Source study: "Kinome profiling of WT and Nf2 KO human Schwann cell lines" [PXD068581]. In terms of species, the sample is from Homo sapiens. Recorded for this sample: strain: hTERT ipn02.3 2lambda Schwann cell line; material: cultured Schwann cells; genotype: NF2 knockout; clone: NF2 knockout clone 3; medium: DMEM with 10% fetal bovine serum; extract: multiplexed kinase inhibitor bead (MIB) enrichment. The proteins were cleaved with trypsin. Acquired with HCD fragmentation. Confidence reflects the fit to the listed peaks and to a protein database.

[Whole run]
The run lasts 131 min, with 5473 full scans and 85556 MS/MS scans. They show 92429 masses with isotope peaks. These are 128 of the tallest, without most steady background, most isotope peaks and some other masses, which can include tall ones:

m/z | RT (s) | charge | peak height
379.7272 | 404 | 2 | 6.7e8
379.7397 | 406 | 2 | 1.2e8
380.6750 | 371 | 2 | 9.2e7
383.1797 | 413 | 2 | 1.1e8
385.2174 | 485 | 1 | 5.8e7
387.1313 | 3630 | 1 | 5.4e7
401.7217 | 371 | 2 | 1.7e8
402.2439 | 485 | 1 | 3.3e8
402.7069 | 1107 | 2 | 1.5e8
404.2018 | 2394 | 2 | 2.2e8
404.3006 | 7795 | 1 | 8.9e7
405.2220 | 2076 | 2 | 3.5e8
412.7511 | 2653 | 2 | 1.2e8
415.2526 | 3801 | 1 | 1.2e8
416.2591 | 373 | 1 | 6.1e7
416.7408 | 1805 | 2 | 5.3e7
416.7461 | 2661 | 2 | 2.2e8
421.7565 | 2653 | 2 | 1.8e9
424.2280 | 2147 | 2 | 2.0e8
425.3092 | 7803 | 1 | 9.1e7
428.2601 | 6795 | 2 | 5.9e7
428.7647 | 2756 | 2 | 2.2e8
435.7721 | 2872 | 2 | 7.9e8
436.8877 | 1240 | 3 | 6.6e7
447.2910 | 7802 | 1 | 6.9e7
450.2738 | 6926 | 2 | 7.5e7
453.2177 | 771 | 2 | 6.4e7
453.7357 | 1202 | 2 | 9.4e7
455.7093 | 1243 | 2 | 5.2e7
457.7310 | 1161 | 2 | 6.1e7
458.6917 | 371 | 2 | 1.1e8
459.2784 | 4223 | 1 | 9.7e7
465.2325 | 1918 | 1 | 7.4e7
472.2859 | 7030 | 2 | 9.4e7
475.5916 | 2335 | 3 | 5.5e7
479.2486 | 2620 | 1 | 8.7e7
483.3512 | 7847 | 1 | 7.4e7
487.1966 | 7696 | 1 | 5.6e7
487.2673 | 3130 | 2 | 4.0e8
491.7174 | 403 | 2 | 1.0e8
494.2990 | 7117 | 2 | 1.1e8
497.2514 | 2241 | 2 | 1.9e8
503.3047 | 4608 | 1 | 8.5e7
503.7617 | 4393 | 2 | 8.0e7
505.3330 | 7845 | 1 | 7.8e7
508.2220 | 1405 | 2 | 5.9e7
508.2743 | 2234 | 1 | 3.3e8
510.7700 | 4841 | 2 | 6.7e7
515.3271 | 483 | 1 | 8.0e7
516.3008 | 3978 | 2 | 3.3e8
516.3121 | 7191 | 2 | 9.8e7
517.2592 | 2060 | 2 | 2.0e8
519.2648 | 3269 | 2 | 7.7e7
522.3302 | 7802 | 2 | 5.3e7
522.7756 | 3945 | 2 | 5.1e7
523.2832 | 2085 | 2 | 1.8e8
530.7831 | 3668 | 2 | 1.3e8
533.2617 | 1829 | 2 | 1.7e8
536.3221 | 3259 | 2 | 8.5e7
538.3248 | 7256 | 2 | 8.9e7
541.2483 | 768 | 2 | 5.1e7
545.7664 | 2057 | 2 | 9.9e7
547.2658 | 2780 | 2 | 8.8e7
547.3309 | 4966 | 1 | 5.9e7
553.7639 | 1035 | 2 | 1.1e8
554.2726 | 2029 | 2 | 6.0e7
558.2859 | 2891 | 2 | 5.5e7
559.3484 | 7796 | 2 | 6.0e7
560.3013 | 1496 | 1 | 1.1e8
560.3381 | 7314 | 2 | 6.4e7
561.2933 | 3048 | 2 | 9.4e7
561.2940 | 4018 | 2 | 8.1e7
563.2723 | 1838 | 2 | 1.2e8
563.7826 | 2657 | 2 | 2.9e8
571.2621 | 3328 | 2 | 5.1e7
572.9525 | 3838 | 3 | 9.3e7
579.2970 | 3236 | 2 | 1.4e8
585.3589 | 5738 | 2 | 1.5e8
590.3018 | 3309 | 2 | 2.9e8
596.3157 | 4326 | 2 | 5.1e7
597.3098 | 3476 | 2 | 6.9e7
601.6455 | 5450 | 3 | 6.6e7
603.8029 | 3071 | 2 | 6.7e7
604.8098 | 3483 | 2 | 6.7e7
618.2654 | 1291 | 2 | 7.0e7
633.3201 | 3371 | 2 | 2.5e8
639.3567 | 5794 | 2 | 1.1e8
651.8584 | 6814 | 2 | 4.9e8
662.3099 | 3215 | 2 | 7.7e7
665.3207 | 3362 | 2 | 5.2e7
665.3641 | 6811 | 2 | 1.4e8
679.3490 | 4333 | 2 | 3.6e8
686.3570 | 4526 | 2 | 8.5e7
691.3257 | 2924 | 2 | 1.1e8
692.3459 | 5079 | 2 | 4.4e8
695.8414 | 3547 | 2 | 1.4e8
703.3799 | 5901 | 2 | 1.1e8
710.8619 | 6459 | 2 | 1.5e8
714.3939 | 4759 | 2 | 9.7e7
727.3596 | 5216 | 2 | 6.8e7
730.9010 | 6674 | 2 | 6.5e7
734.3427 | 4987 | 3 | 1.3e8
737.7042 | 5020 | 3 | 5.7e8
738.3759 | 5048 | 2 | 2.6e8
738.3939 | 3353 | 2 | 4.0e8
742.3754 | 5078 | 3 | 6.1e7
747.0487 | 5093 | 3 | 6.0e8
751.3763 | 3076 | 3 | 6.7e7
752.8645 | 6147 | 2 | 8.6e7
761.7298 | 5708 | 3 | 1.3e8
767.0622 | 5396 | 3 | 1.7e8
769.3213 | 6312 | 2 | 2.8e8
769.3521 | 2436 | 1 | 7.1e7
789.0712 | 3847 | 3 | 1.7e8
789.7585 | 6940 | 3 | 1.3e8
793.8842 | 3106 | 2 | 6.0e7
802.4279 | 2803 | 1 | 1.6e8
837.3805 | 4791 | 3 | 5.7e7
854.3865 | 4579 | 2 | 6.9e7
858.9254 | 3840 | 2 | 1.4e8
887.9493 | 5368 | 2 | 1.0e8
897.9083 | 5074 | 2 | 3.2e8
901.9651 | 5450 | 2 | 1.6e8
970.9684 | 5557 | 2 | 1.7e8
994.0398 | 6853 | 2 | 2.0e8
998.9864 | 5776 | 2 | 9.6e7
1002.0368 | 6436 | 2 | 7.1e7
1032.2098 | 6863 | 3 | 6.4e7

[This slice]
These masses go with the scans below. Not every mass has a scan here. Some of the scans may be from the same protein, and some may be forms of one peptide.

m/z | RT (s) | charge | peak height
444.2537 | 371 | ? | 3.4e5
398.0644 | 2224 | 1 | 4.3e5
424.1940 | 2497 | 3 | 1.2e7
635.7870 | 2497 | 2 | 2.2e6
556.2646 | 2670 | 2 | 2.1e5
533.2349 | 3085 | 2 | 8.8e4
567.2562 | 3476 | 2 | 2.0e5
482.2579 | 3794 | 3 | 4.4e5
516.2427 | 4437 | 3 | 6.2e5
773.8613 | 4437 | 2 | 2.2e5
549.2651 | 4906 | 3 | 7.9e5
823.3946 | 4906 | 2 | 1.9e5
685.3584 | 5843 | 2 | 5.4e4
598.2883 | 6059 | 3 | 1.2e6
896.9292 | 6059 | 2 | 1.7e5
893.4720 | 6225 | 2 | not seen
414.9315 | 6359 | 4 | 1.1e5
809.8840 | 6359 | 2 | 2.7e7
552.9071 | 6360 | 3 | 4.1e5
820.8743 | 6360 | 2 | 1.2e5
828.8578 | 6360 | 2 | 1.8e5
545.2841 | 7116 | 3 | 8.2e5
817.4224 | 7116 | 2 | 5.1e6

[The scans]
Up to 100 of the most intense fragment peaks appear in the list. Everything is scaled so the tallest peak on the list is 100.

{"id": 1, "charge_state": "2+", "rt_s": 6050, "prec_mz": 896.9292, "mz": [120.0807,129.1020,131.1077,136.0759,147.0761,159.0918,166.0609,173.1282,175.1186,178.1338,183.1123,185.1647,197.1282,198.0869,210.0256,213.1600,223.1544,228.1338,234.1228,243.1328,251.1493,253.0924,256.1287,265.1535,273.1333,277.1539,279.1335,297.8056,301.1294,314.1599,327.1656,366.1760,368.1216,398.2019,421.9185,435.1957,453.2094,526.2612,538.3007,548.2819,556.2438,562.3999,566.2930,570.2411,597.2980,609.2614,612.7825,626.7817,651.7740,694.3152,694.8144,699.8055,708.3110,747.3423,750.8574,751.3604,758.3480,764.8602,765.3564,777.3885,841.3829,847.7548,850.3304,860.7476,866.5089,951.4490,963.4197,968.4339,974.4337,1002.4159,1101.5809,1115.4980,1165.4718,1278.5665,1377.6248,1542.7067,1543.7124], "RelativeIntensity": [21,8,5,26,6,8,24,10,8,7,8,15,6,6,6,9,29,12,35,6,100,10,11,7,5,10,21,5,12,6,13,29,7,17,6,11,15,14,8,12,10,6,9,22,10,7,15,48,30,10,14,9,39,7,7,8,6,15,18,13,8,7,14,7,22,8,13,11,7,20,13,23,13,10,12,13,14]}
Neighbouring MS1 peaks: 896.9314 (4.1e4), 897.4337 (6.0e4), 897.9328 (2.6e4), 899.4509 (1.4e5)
Leading candidate: LHDSISEEGFHYLVF - 99%
Protein: Calcium/calmodulin-dependent protein kinase type II subunit delta (CAMK2D, Q13557) (or a close relative)
Peak identities: {"y2": 265.15, "y13": 1542.71, "b2": 251.15, "b3": 366.18, "b4": 453.21, "b5": 566.29, "b9": 968.43, "b10": 1115.50, "b11(2+)": 626.78, "b12(2+)": 708.31, "b13(2+)": 764.86, "b4-H2O": 435.20, "b5-H2O": 548.28, "a2": 223.15, "a5": 538.30, "Imm-F": 120.08, "Imm-Y": 136.08, "b13(2+)+i": 765.36, "y13+i": 1543.71}

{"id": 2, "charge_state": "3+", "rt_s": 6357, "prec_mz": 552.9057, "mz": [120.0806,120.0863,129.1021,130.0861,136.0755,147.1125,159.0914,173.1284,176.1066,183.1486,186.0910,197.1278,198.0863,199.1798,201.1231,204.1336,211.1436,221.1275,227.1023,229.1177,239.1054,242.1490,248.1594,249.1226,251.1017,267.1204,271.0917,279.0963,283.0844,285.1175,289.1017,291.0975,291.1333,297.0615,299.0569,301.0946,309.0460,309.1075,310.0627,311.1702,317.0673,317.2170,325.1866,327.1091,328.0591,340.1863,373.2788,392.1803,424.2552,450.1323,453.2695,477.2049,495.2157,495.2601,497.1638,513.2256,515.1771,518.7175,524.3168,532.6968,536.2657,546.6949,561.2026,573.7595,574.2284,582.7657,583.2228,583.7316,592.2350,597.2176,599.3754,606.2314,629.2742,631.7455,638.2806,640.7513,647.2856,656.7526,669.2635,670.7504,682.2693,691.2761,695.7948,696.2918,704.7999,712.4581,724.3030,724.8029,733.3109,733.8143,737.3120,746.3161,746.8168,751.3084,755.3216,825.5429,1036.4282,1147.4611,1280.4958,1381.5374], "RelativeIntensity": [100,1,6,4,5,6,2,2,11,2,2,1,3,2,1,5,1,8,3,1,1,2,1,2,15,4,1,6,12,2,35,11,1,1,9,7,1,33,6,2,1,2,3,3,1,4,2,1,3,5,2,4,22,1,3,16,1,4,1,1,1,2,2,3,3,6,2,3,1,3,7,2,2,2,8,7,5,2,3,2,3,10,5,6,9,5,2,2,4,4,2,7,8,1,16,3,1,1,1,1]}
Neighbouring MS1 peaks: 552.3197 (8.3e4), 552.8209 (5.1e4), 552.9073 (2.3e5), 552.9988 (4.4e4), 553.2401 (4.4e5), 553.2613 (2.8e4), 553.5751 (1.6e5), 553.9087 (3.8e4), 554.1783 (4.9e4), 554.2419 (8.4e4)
Leading candidate: FTDEYQLFEELGK plus a calcium ion in place of two protons (+37.947 Da), site not determined - 90%
Protein: Calcium/calmodulin-dependent protein kinase type II subunit delta (CAMK2D, Q13557)
Peak identities: {"y1": 147.11, "y2": 204.13, "y3": 317.22, "y9(2+)": 582.77, "y10(2+)": 647.29, "y11(2+)": 704.80, "y12(2+)": 755.32, "b2": 249.12, "y1-H2O": 129.10, "y1-NH3": 130.09, "y9-H2O(2+)": 573.76, "y10-H2O(2+)": 638.28, "y11-H2O(2+)": 695.79, "y11-NH3(2+)": 696.29, "y12-H2O(2+)": 746.32, "a2": 221.13, "Imm-F": 120.08, "Imm-Y": 136.08, "y12-H2O(2+)+i": 746.82}

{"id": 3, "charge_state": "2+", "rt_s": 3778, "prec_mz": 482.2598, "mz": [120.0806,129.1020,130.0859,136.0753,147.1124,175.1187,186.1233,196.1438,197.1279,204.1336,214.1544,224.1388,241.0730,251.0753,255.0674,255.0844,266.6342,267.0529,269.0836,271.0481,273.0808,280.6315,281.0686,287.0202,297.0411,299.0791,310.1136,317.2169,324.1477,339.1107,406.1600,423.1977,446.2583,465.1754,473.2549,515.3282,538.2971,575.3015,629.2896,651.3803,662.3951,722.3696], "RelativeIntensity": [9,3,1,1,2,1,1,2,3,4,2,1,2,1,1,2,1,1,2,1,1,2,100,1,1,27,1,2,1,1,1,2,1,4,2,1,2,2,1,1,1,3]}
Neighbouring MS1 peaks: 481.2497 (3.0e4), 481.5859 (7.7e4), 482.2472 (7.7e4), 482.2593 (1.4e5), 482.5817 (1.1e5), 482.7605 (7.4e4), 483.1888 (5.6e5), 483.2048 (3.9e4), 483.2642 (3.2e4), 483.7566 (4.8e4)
Relative to scan 2, the neutral mass is about 693.19 Da lighter. Shared peaks include scan 2's y1, y2 and y3.
Leading candidate: QLFEELGK - 90%
Protein: Calcium/calmodulin-dependent protein kinase type II subunit delta (CAMK2D, Q13557) (or a close relative)
Peak identities: {"y1": 147.11, "y2": 204.13, "y3": 317.22, "y4": 446.26, "y5": 575.30, "y6": 722.37, "y1-H2O": 129.10, "y1-NH3": 130.09, "y2-H2O": 186.12, "b2-H2O": 224.14, "b5-H2O": 629.29, "a2": 214.15, "parent-H2O(2+)": 473.25, "Imm-F": 120.08}

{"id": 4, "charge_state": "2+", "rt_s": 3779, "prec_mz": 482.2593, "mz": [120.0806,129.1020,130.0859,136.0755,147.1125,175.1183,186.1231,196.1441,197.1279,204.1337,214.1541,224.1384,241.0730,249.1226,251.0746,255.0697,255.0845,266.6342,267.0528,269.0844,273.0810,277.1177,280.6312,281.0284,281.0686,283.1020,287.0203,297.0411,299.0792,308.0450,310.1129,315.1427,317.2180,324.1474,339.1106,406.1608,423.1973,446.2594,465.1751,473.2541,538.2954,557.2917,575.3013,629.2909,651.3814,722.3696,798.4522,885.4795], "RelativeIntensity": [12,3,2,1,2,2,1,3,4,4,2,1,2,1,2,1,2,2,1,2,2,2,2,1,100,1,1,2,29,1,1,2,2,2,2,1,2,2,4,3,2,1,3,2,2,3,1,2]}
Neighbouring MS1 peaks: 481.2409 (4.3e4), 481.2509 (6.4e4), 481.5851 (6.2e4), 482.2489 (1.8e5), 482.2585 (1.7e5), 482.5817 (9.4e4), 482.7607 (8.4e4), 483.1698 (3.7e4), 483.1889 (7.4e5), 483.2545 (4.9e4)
Same precursor as scan 3 and at about the same time. Shared peaks include scan 3's y1, y2, y3, y4, y5 and y6.
Leading candidate: QLFEELGK - 98%
Protein: Calcium/calmodulin-dependent protein kinase type II subunit delta (CAMK2D, Q13557) (or a close relative)
Peak identities: {"y1": 147.11, "y2": 204.13, "y3": 317.22, "y4": 446.26, "y5": 575.30, "y6": 722.37, "y1-H2O": 129.10, "y1-NH3": 130.09, "y2-H2O": 186.12, "y5-H2O": 557.29, "b2-H2O": 224.14, "b5-H2O": 629.29, "a2": 214.15, "parent-H2O(2+)": 473.25, "Imm-F": 120.08}

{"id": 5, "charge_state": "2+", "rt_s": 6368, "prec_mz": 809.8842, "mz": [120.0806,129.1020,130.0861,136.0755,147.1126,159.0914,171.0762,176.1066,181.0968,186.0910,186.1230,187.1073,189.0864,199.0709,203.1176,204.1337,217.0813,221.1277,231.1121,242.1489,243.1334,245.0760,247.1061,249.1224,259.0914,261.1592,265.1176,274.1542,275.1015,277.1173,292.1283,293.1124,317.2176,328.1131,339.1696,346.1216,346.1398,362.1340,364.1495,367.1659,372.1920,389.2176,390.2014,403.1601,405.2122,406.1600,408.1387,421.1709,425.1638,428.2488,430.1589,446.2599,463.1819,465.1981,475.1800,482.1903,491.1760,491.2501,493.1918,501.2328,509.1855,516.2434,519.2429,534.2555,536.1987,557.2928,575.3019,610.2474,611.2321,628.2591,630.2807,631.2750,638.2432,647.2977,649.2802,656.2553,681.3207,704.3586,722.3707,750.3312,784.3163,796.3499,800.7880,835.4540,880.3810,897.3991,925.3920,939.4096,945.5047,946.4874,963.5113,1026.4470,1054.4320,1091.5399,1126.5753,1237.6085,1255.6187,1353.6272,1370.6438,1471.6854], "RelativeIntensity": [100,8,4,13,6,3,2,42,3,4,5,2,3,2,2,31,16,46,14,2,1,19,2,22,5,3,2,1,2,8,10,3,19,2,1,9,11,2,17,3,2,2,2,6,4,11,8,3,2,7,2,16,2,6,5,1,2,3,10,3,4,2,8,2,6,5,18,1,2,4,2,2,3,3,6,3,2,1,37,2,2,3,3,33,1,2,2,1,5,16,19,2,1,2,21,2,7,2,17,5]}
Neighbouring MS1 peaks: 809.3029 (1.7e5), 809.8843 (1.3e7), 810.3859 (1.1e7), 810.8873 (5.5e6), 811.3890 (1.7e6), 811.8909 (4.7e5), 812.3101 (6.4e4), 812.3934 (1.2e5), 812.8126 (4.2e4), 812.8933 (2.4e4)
Relative to scan 2, the neutral mass is about 37.94 Da lighter. Shared peaks include scan 2's b2, y1, y2 and y3.
Leading candidate: FTDEYQLFEELGK - 99%
Protein: Calcium/calmodulin-dependent protein kinase type II subunit delta (CAMK2D, Q13557)
Peak identities: {"y1": 147.11, "y2": 204.13, "y3": 317.22, "y4": 446.26, "y5": 575.30, "y6": 722.37, "y7": 835.45, "y8": 963.51, "y9": 1126.58, "y10": 1255.62, "y11": 1370.64, "y12": 1471.69, "b2": 249.12, "b3": 364.15, "b4": 493.19, "b5": 656.26, "b6": 784.32, "b7": 897.40, "y1-H2O": 129.10, "y1-NH3": 130.09, "y2-H2O": 186.12, "y2-NH3": 187.11, "y4-H2O": 428.25, "y5-H2O": 557.29, "y6-H2O": 704.36, "y8-H2O": 945.50, "y8-NH3": 946.49, "y10-H2O": 1237.61, "y11-NH3": 1353.63, "b2-H2O": 231.11, "b3-H2O": 346.14, "b4-H2O": 475.18, "b5-H2O": 638.24, "b8-H2O": 1026.45, "a2": 221.13, "a4": 465.20, "a5": 628.26, "int(TD-CO)": 189.09, "int(TD-H2O)": 199.07, "int(TD)": 217.08, "int(QL)": 242.15, "int(EL)": 243.13, "int(DE)": 245.08, "int(EE)": 259.09, "int(LF)": 261.16, "int(EY-CO)": 265.12, "int(EY-H2O)": 275.10, "int(FE)": 277.12, "int(YQ)": 292.13, "int(EY)": 293.11, "int(TDE-H2O)": 328.11, "int(TDE)": 346.12, "int(LFE-H2O)": 372.19, "int(QLF)": 389.22, "int(LFE)": 390.20, "int(EYQ-H2O)": 403.16, "int(YQL)": 405.21, "int(FEE)": 406.16, "int(DEY)": 408.14, "int(EYQ)": 421.17, "int(TDEY)": 509.19, "int(LFEE)": 519.24, "int(EYQL)": 534.26, "int(DEYQ)": 536.20, "Imm-F": 120.08, "Imm-Y": 136.08}

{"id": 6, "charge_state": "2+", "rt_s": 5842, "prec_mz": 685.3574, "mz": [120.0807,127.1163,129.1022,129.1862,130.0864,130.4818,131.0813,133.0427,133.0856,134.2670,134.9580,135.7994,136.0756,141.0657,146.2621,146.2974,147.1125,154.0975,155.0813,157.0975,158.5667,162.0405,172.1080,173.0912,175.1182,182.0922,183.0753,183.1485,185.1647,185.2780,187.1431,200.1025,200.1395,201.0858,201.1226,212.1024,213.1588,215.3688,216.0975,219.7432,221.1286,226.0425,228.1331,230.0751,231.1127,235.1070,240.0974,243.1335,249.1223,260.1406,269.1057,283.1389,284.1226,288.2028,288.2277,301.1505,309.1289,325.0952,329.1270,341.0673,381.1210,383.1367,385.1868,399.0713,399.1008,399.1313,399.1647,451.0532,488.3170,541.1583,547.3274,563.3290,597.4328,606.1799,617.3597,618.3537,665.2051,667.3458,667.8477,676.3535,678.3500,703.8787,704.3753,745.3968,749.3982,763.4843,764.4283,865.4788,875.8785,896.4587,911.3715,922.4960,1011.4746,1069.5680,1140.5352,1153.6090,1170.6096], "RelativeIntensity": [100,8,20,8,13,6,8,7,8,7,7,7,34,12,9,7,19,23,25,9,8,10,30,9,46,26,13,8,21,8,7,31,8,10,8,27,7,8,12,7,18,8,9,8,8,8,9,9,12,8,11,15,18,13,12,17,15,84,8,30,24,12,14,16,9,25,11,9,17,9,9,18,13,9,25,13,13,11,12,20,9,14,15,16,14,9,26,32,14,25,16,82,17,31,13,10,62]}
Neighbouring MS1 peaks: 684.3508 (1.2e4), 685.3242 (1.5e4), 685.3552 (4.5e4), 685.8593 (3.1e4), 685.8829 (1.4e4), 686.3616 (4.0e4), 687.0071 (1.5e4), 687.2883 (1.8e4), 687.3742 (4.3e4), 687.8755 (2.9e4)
Leading candidate: QATFGTFESILR - 99%
Protein: Cytoskeleton-associated protein 4 (CKAP4, Q07065)
Peak identities: {"y1": 175.12, "y2": 288.20, "y4": 488.32, "y5": 617.36, "y6": 764.43, "y7": 865.48, "y8": 922.50, "y9": 1069.57, "y10": 1170.61, "b2": 200.10, "b3": 301.15, "b2-H2O": 182.09, "b2-NH3": 183.08, "b3-H2O": 283.14, "b3-NH3": 284.12, "a2": 172.11, "parent-H2O(2+)": 676.35, "Imm-F": 120.08}

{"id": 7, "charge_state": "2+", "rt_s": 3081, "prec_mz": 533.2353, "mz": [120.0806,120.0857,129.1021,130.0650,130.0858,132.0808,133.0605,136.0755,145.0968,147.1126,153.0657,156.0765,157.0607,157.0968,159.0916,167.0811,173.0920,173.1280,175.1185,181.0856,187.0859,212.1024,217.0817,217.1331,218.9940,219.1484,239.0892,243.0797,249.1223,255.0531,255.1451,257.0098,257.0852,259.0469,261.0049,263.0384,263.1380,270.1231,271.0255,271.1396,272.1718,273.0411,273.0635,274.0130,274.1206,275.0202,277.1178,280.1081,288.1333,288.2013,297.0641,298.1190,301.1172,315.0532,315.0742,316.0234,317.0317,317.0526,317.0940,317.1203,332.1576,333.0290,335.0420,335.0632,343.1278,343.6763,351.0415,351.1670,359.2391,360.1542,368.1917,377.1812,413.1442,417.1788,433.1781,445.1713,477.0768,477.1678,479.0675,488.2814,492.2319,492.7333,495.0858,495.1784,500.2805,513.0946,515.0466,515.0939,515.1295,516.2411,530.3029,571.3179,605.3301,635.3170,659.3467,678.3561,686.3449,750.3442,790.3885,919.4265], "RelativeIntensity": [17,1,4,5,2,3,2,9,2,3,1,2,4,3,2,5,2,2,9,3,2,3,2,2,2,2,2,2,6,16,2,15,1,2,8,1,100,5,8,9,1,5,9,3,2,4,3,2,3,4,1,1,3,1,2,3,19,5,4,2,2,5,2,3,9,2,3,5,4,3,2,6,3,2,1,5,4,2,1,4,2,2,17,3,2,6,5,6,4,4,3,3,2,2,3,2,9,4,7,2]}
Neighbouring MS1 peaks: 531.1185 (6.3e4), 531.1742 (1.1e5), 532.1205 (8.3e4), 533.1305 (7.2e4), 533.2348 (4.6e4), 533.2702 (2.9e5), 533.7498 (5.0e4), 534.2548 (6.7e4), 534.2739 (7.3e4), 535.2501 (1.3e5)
Leading candidate: EWDM[Oxidation]EALR - 90%
Protein: Cytoskeleton-associated protein 4 (CKAP4, Q07065)
Peak identities: {"y1": 175.12, "y2": 288.20, "y3": 359.24, "y4": 488.28, "y5": 635.32, "y6": 750.34, "y5-CH4SO": 571.32, "y6-CH4SO": 686.34, "b2-H2O": 298.12, "b3-H2O": 413.14, "a2": 288.13, "Imm-W": 159.09}
Probable co-eluting peptide: FEMEQNLR/2 at m/z 533.75, with b2 277.12, y4 530.30, y5 659.35, y6 790.39, y7 919.43

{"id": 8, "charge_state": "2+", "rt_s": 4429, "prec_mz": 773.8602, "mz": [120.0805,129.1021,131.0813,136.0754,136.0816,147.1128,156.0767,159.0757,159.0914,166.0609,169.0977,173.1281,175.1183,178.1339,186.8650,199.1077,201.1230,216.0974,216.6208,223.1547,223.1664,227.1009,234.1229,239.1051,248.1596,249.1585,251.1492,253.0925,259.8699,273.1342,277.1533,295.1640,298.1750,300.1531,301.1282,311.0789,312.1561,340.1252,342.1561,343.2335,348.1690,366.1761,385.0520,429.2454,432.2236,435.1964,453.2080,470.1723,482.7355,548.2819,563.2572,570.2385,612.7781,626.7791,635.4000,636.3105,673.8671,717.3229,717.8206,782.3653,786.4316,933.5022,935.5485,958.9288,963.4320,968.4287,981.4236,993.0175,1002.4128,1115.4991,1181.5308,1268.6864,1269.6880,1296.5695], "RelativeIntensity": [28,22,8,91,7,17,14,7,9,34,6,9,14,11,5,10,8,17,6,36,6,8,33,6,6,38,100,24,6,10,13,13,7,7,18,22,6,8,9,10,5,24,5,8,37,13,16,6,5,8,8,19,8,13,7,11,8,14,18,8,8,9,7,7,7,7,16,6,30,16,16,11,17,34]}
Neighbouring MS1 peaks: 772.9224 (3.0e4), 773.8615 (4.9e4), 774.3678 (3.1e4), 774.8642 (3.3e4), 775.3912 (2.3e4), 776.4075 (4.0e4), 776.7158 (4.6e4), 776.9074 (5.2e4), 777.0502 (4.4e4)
Against scan 1, this peptide measures about 246.14 Da lighter. Shared peaks include that scan's b2, b3, b4, b9, b10 and b11(2+). Shifted by that mass: that scan's y13 to 1296.57 (y11 here).
Leading candidate: LHDSISEEGFHYL - 99%
Protein: Calcium/calmodulin-dependent protein kinase type II subunit delta (CAMK2D, Q13557) (or a close relative)
Peak identities: {"y2": 295.16, "y3": 432.22, "y5": 636.31, "y8": 981.42, "y11": 1296.57, "y12(2+)": 717.32, "b2": 251.15, "b3": 366.18, "b4": 453.21, "b7": 782.37, "b9": 968.43, "b10": 1115.50, "b11(2+)": 626.78, "y2-H2O": 277.15, "b3-H2O": 348.17, "b4-H2O": 435.20, "b5-H2O": 548.28, "a2": 223.15, "int(SI-CO)": 173.13, "int(SI)": 201.12, "int(HD)": 253.09, "int(HY-CO)": 273.13, "int(HY)": 301.13, "int(HDS)": 340.13, "int(GFH)": 342.16, "Imm-F": 120.08, "Imm-Y": 136.08, "y12(2+)+i": 717.82}

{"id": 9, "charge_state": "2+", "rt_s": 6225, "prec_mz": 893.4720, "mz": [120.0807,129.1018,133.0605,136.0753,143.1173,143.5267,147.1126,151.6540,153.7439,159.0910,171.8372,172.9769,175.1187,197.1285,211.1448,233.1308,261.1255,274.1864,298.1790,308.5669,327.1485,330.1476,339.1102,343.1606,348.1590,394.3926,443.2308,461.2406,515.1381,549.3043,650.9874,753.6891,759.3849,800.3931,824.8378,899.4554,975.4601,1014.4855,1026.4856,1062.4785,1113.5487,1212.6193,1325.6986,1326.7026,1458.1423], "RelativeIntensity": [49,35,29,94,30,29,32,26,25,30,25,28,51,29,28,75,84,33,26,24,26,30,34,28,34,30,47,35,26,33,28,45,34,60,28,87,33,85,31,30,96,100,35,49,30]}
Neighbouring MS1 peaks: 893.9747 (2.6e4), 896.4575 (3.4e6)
Leading candidate: M[Oxidation]LSLLVVDVGNPEEVR - 99%
Protein: Gem-associated protein 4 (GEMIN4, P57678)
Peak identities: {"y1": 175.12, "y2": 274.19, "y7": 800.39, "y8": 899.46, "y9": 1014.49, "y10": 1113.55, "y11": 1212.62, "y12": 1325.70, "b2": 261.13, "b3": 348.16, "b4": 461.24, "b2-CH4SO": 197.13, "b3-H2O": 330.15, "b4-H2O": 443.23, "a2": 233.13, "y12+i": 1326.70}

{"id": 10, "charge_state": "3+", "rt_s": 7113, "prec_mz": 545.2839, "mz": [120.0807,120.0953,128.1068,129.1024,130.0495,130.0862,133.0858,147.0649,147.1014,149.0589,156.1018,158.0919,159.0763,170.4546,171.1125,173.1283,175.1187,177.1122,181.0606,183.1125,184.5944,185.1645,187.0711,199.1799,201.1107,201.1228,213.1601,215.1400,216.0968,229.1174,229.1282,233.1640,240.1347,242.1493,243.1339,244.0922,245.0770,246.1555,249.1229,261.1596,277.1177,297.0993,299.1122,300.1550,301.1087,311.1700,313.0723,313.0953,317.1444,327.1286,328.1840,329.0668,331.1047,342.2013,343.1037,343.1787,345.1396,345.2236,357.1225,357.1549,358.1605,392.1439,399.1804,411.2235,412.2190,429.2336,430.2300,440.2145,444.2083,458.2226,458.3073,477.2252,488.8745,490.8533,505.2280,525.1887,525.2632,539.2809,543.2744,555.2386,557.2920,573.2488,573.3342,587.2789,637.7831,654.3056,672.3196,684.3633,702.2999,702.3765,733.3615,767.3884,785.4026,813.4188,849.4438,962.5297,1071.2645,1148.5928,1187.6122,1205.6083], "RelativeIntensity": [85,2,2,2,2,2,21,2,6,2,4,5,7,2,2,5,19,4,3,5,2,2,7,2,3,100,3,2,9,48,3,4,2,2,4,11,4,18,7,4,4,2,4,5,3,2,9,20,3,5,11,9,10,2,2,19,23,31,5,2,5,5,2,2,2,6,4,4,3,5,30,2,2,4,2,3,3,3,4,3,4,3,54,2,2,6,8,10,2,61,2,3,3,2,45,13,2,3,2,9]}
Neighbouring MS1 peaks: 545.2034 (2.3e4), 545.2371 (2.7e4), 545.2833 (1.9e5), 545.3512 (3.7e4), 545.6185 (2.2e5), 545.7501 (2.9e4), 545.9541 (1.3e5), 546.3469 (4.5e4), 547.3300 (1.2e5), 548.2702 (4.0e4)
Leading candidate: DLVTGGELFEDIVAR - 99%
Protein: Calcium/calmodulin-dependent protein kinase type II subunit delta (CAMK2D, Q13557) (or a close relative)
Peak identities: {"y1": 175.12, "y2": 246.16, "y3": 345.22, "y4": 458.31, "y5": 573.33, "y6": 702.38, "y7": 849.44, "y8": 962.53, "y10": 1148.59, "y11": 1205.61, "b2": 229.12, "b3": 328.18, "b4": 429.23, "b6": 543.27, "b7": 672.32, "b8": 785.40, "y1-NH3": 158.09, "y2-NH3": 229.13, "y6-H2O": 684.36, "y6-NH3(2+)": 343.18, "y11-H2O": 1187.61, "b4-H2O": 411.22, "b6-H2O": 525.26, "b7-H2O": 654.31, "b8-H2O": 767.39, "a2": 201.12, "parent-H2O(3+)": 539.28, "int(TG)": 159.08, "int(VA)": 171.11, "int(LV-CO)": 185.16, "int(GE)": 187.07, "int(LV)": 213.16, "int(EL-CO)": 215.14, "int(TGG)": 216.10, "int(LF-CO)": 233.16, "int(EL)": 243.13, "int(GGE)": 244.09, "int(ED)": 245.08, "int(FE-CO)": 249.12, "int(LF)": 261.16, "int(FE)": 277.12, "int(GEL)": 300.16, "int(TGGE)": 345.14, "int(EDI)": 358.16, "int(FED)": 392.14, "int(LFED)": 505.23, "Imm-F": 120.08}

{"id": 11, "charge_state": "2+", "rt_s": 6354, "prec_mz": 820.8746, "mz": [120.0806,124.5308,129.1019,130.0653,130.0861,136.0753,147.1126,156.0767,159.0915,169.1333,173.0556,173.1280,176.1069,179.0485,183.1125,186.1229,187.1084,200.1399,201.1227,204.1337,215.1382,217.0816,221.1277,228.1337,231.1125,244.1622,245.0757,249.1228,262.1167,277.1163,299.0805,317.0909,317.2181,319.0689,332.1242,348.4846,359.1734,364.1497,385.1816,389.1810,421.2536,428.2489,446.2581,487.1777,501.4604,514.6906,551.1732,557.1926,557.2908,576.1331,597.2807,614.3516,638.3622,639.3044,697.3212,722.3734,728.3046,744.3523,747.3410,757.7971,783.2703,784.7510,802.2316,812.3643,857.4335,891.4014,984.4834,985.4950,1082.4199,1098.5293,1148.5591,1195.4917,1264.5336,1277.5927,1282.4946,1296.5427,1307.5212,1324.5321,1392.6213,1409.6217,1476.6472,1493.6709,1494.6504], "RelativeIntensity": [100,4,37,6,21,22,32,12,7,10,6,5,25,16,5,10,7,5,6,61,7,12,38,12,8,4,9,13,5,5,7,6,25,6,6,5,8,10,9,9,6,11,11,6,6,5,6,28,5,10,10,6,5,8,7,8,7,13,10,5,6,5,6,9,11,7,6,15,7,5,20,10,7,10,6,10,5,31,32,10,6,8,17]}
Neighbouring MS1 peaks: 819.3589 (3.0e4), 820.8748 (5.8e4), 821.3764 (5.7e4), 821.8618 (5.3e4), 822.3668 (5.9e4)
Relative to scan 5, this peptide measures about 21.98 Da heavier. The peaks in common include scan 5's b2, b3, y1, y2, y3 and y4. Moved by the same mass: scan 5's y5 to 597.28, y6 to 744.35, y7 to 857.43, y8 to 985.50, y9 to 1148.56.
Leading candidate: FTDEYQLFEELGK and a sodium ion in place of a proton (+21.982 Da), position not fixed by the fragments - 90%
Protein: Calcium/calmodulin-dependent protein kinase type II subunit delta (CAMK2D, Q13557)
Peak identities: {"y1": 147.11, "y2": 204.13, "y3": 317.22, "y4": 446.26, "y5": 597.28, "y6": 744.35, "y7": 857.43, "y8": 985.50, "y9": 1148.56, "y10": 1277.59, "y10(2+)": 639.30, "y11": 1392.62, "y12": 1493.67, "y12(2+)": 747.34, "b2": 249.12, "b3": 364.15, "b9": 1195.49, "b10": 1324.53, "b12": 1494.65, "y1-H2O": 129.10, "y1-NH3": 130.09, "y2-H2O": 186.12, "y2-NH3": 187.11, "y4-H2O": 428.25, "b2-H2O": 231.11, "a2": 221.13, "a10": 1296.54, "parent-NH3(2+)": 812.36, "int(TD)": 217.08, "int(DE)": 245.08, "Imm-F": 120.08, "Imm-Y": 136.08}

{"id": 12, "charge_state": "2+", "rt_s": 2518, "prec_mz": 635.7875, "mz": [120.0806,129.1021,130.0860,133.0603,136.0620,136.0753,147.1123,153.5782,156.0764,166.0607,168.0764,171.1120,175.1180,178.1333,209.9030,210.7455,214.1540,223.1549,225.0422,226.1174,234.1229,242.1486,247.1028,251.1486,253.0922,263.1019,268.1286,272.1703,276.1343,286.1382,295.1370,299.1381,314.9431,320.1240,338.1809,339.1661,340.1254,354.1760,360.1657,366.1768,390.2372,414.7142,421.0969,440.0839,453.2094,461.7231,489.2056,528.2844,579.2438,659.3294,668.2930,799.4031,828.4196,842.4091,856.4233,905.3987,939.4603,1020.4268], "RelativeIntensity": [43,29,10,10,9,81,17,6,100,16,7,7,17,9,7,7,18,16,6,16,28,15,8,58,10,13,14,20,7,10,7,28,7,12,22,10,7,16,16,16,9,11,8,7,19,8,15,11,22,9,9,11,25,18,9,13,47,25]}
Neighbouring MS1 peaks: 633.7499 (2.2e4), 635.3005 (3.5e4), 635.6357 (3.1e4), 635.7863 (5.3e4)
Against scan 8, this peptide measures about 276.15 Da lighter. Shared peaks include scan 8's b2, b3 and b4. Moved by the same mass, divided by the ion's charge: scan 8's y3 to 156.08 (y1 here), y5 to 360.17 (y3 here), y11 to 1020.43 (y9 here), y12(2+) to 579.24 (y10(2+) here).
Leading candidate: LHDSISEEGFH - 99%
Protein: Calcium/calmodulin-dependent protein kinase type II subunit delta (CAMK2D, Q13557) (or a close relative)
Peak identities: {"y1": 156.08, "y3": 360.17, "y4": 489.21, "y8": 905.40, "y9": 1020.43, "y10(2+)": 579.24, "b2": 251.15, "b3": 366.18, "b4": 453.21, "a2": 223.15, "a3": 338.18, "int(HDS)": 340.13, "Imm-F": 120.08}

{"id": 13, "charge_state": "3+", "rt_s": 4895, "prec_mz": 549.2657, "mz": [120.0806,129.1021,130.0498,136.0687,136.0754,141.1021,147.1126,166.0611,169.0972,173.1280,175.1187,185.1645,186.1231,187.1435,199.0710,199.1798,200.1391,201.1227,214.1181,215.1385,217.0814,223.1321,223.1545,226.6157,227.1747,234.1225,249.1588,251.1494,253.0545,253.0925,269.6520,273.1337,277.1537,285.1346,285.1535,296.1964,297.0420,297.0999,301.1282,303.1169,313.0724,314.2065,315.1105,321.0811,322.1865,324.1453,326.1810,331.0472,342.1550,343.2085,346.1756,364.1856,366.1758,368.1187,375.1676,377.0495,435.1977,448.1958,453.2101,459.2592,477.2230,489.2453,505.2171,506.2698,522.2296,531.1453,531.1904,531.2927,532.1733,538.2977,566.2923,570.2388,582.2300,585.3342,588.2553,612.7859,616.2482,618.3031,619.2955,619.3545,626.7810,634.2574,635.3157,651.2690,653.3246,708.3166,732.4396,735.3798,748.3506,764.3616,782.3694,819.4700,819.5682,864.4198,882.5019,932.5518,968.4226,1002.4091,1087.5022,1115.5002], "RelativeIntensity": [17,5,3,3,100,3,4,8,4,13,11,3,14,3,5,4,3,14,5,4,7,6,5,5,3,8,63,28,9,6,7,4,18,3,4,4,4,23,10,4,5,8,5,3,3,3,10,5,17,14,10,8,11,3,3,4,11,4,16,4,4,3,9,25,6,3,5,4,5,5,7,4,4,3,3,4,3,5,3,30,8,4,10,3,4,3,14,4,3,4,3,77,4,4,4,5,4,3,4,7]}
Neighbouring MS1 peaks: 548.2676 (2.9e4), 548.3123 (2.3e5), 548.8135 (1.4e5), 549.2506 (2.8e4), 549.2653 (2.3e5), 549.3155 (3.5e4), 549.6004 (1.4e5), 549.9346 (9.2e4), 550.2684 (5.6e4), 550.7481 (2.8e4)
Compared with scan 8, the neutral mass is about 99.07 Da heavier. The peaks in common include scan 8's b2, b3, b4, b7, b9, b10 and b11(2+). Moved by the same mass: that scan's y3 to 531.29 (y4 here), y5 to 735.38 (y6 here).
Leading candidate: LHDSISEEGFHYLV - 99%
Protein: Calcium/calmodulin-dependent protein kinase type II subunit delta (CAMK2D, Q13557) (or a close relative)
Peak identities: {"y4": 531.29, "y6": 735.38, "y7": 864.42, "b2": 251.15, "b3": 366.18, "b4": 453.21, "b5": 566.29, "b6": 653.32, "b7": 782.37, "b9": 968.42, "b10": 1115.50, "b11(2+)": 626.78, "b12(2+)": 708.32, "b4-H2O": 435.20, "b6-H2O": 635.32, "b7-H2O": 764.36, "a2": 223.15, "a5": 538.30, "a10": 1087.50, "int(GFH)": 342.16, "int(FHY)": 448.20, "int(GFHY)": 505.22, "Imm-F": 120.08, "Imm-Y": 136.08}

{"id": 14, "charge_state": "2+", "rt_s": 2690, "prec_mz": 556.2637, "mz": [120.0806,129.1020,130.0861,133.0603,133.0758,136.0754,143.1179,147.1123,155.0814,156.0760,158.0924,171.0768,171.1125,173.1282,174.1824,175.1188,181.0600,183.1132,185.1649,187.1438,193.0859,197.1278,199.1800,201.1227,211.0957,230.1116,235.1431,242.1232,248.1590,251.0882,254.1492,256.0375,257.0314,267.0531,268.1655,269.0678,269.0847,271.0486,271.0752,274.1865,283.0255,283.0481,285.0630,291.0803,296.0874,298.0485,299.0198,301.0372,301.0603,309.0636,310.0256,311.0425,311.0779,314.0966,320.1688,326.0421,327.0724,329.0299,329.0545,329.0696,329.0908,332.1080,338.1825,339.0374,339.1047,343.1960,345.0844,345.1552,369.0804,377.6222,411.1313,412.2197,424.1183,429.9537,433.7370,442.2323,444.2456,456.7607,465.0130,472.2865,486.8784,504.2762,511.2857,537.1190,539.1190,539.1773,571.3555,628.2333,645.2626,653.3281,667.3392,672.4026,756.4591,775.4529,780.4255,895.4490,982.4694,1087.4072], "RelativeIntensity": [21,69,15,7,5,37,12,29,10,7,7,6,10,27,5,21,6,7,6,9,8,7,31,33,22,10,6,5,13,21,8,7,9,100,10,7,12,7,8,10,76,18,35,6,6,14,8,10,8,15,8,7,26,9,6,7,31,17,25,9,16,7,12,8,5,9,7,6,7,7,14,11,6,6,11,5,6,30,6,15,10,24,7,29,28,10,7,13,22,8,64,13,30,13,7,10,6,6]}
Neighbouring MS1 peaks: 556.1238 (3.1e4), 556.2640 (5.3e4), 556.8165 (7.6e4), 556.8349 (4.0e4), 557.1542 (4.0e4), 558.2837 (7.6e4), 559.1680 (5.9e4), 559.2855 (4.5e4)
Leading candidate: ESDIYTEVR - 90%
Protein: Cytoskeleton-associated protein 4 (CKAP4, Q07065)
Peak identities: {"y1": 175.12, "y2": 274.19, "y4": 504.28, "y5": 667.34, "y6": 780.43, "y7": 895.45, "b3": 332.11, "y1-NH3": 158.09, "b3-H2O": 314.10, "Imm-Y": 136.08}

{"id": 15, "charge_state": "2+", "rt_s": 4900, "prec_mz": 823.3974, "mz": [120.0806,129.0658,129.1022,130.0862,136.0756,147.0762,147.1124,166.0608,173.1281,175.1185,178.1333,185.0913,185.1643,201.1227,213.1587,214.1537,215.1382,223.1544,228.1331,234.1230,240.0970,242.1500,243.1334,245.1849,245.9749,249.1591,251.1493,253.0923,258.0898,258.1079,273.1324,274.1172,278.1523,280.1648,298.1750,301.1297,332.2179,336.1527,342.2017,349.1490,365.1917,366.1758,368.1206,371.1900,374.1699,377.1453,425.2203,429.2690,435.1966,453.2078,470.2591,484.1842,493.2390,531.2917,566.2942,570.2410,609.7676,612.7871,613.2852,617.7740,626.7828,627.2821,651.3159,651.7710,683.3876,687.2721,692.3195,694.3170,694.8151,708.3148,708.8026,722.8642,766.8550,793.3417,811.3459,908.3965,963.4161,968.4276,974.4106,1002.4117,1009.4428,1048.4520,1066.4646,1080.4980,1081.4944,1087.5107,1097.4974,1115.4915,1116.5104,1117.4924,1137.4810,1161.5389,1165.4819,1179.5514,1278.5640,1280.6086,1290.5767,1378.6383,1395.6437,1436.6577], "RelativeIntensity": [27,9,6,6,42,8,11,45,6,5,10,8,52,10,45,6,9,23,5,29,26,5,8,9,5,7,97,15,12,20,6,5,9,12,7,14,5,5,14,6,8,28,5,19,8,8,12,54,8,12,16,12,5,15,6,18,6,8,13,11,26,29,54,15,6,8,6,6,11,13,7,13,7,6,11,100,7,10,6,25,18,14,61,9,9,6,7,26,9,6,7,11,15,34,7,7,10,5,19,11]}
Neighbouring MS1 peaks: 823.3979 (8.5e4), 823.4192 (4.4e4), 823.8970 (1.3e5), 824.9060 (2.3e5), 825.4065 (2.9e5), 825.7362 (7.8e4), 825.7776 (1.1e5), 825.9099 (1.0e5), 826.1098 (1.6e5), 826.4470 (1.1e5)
Same neutral mass as scan 13, in a different charge state and at about the same time. Shared peaks include that scan's b3, b4, b5, b9, b10, b11(2+), b12(2+) and y4.
Leading candidate: LHDSISEEGFHYLV - 99%
Protein: Calcium/calmodulin-dependent protein kinase type II subunit delta (CAMK2D, Q13557) (or a close relative)
Peak identities: {"y4": 531.29, "y9": 1080.50, "y11": 1280.61, "y12": 1395.64, "y13(2+)": 766.86, "b2": 251.15, "b3": 366.18, "b4": 453.21, "b5": 566.29, "b9": 968.43, "b10": 1115.49, "b11(2+)": 626.78, "b12(2+)": 708.31, "y2-H2O": 213.16, "b4-H2O": 435.20, "b10-H2O": 1097.50, "b11-H2O(2+)": 617.77, "a2": 223.15, "a10": 1087.51, "Imm-F": 120.08, "Imm-Y": 136.08, "b11(2+)+i": 627.28, "y9+i": 1081.49}

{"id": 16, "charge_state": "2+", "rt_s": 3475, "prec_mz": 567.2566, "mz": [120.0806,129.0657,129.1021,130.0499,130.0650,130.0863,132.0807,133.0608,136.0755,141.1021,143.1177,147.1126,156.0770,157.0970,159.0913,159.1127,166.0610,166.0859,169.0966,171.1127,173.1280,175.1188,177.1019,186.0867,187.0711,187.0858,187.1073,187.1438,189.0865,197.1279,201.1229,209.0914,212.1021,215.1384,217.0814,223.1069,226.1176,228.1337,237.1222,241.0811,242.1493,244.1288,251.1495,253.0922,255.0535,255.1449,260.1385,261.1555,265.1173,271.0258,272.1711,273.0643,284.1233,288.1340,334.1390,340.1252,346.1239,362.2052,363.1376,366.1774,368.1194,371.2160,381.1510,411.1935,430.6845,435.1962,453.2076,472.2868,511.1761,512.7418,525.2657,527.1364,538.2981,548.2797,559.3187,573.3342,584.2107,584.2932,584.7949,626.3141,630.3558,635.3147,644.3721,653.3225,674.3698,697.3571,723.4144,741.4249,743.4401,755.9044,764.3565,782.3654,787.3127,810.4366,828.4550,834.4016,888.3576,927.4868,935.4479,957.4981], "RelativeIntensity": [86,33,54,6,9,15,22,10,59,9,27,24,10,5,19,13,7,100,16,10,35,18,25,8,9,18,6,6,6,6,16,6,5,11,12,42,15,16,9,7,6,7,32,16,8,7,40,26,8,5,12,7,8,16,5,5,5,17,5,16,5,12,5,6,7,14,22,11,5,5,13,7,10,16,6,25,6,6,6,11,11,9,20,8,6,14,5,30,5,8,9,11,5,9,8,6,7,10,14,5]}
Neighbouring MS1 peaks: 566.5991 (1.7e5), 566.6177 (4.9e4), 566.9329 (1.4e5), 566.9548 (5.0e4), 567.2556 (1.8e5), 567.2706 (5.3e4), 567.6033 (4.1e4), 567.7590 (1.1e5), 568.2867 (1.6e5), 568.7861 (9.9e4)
Compared with scan 12, this peptide measures about 137.06 Da lighter. Recurring here: scan 12's b2, b3 and b4. Shifted by that mass: that scan's y3 to 223.11 (y2 here).
Leading candidate: LHDSISEEGF - 99%
Protein: Calcium/calmodulin-dependent protein kinase type II subunit delta (CAMK2D, Q13557) (or a close relative)
Peak identities: {"y1": 166.09, "y2": 223.11, "b2": 251.15, "b3": 366.18, "b4": 453.21, "b6": 653.32, "b7": 782.37, "y3-H2O": 334.14, "b4-H2O": 435.20, "b5-H2O": 548.28, "b6-H2O": 635.31, "b7-H2O": 764.36, "int(HDS)": 340.13, "int(SEE)": 346.12, "Imm-F": 120.08}

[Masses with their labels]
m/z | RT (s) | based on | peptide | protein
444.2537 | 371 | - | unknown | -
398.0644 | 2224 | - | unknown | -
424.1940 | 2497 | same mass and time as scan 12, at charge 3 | LHDSISEEGFH | CAMK2D (or a close relative)
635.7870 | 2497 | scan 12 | LHDSISEEGFH | CAMK2D (or a close relative)
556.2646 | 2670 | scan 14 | ESDIYTEVR | CKAP4
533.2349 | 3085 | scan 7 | EWDM[Oxidation]EALR | CKAP4
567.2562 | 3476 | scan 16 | LHDSISEEGF | CAMK2D (or a close relative)
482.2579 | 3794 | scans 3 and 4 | QLFEELGK | CAMK2D (or a close relative)
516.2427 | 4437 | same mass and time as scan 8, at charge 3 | LHDSISEEGFHYL | CAMK2D (or a close relative)
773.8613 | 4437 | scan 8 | LHDSISEEGFHYL | CAMK2D (or a close relative)
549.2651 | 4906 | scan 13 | LHDSISEEGFHYLV | CAMK2D (or a close relative)
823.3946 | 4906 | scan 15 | LHDSISEEGFHYLV | CAMK2D (or a close relative)
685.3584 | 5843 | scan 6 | QATFGTFESILR | CKAP4
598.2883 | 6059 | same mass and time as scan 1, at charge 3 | LHDSISEEGFHYLVF | CAMK2D (or a close relative)
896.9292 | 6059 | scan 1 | LHDSISEEGFHYLVF | CAMK2D (or a close relative)
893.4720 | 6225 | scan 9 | M[Oxidation]LSLLVVDVGNPEEVR | GEMIN4
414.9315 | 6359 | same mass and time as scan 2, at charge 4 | FTDEYQLFEELGK with a calcium ion in place of two protons (+37.947 Da) (unlocalised) | CAMK2D
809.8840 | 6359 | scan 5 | FTDEYQLFEELGK | CAMK2D
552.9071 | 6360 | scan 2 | FTDEYQLFEELGK plus a calcium ion in place of two protons (+37.947 Da), site not determined | CAMK2D
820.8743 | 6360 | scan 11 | FTDEYQLFEELGK with a sodium ion in place of a proton (+21.982 Da) (unlocalised) | CAMK2D
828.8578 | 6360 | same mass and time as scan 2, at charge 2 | FTDEYQLFEELGK, carrying a calcium ion in place of two protons (+37.947 Da) at an undetermined site | CAMK2D
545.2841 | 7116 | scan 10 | DLVTGGELFEDIVAR | CAMK2D (or a close relative)
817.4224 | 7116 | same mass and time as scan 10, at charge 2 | DLVTGGELFEDIVAR | CAMK2D (or a close relative)

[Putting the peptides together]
- Scans 1, 2, 3, 4, 5, 8, 10, 11, 12, 13, 15 and 16: 8 peptides of Calcium/calmodulin-dependent protein kinase type II subunit delta (CAMK2D, Q13557). These scans cover residues 10-22 and 76-105 of its 499 residues. 7 of the peptides could also come from a close relative.
- Scans 6, 7 and 14: 3 peptides of Cytoskeleton-associated protein 4 (CKAP4, Q07065). These scans cover residues 166-177, 304-311 and 318-326 of its 602 residues.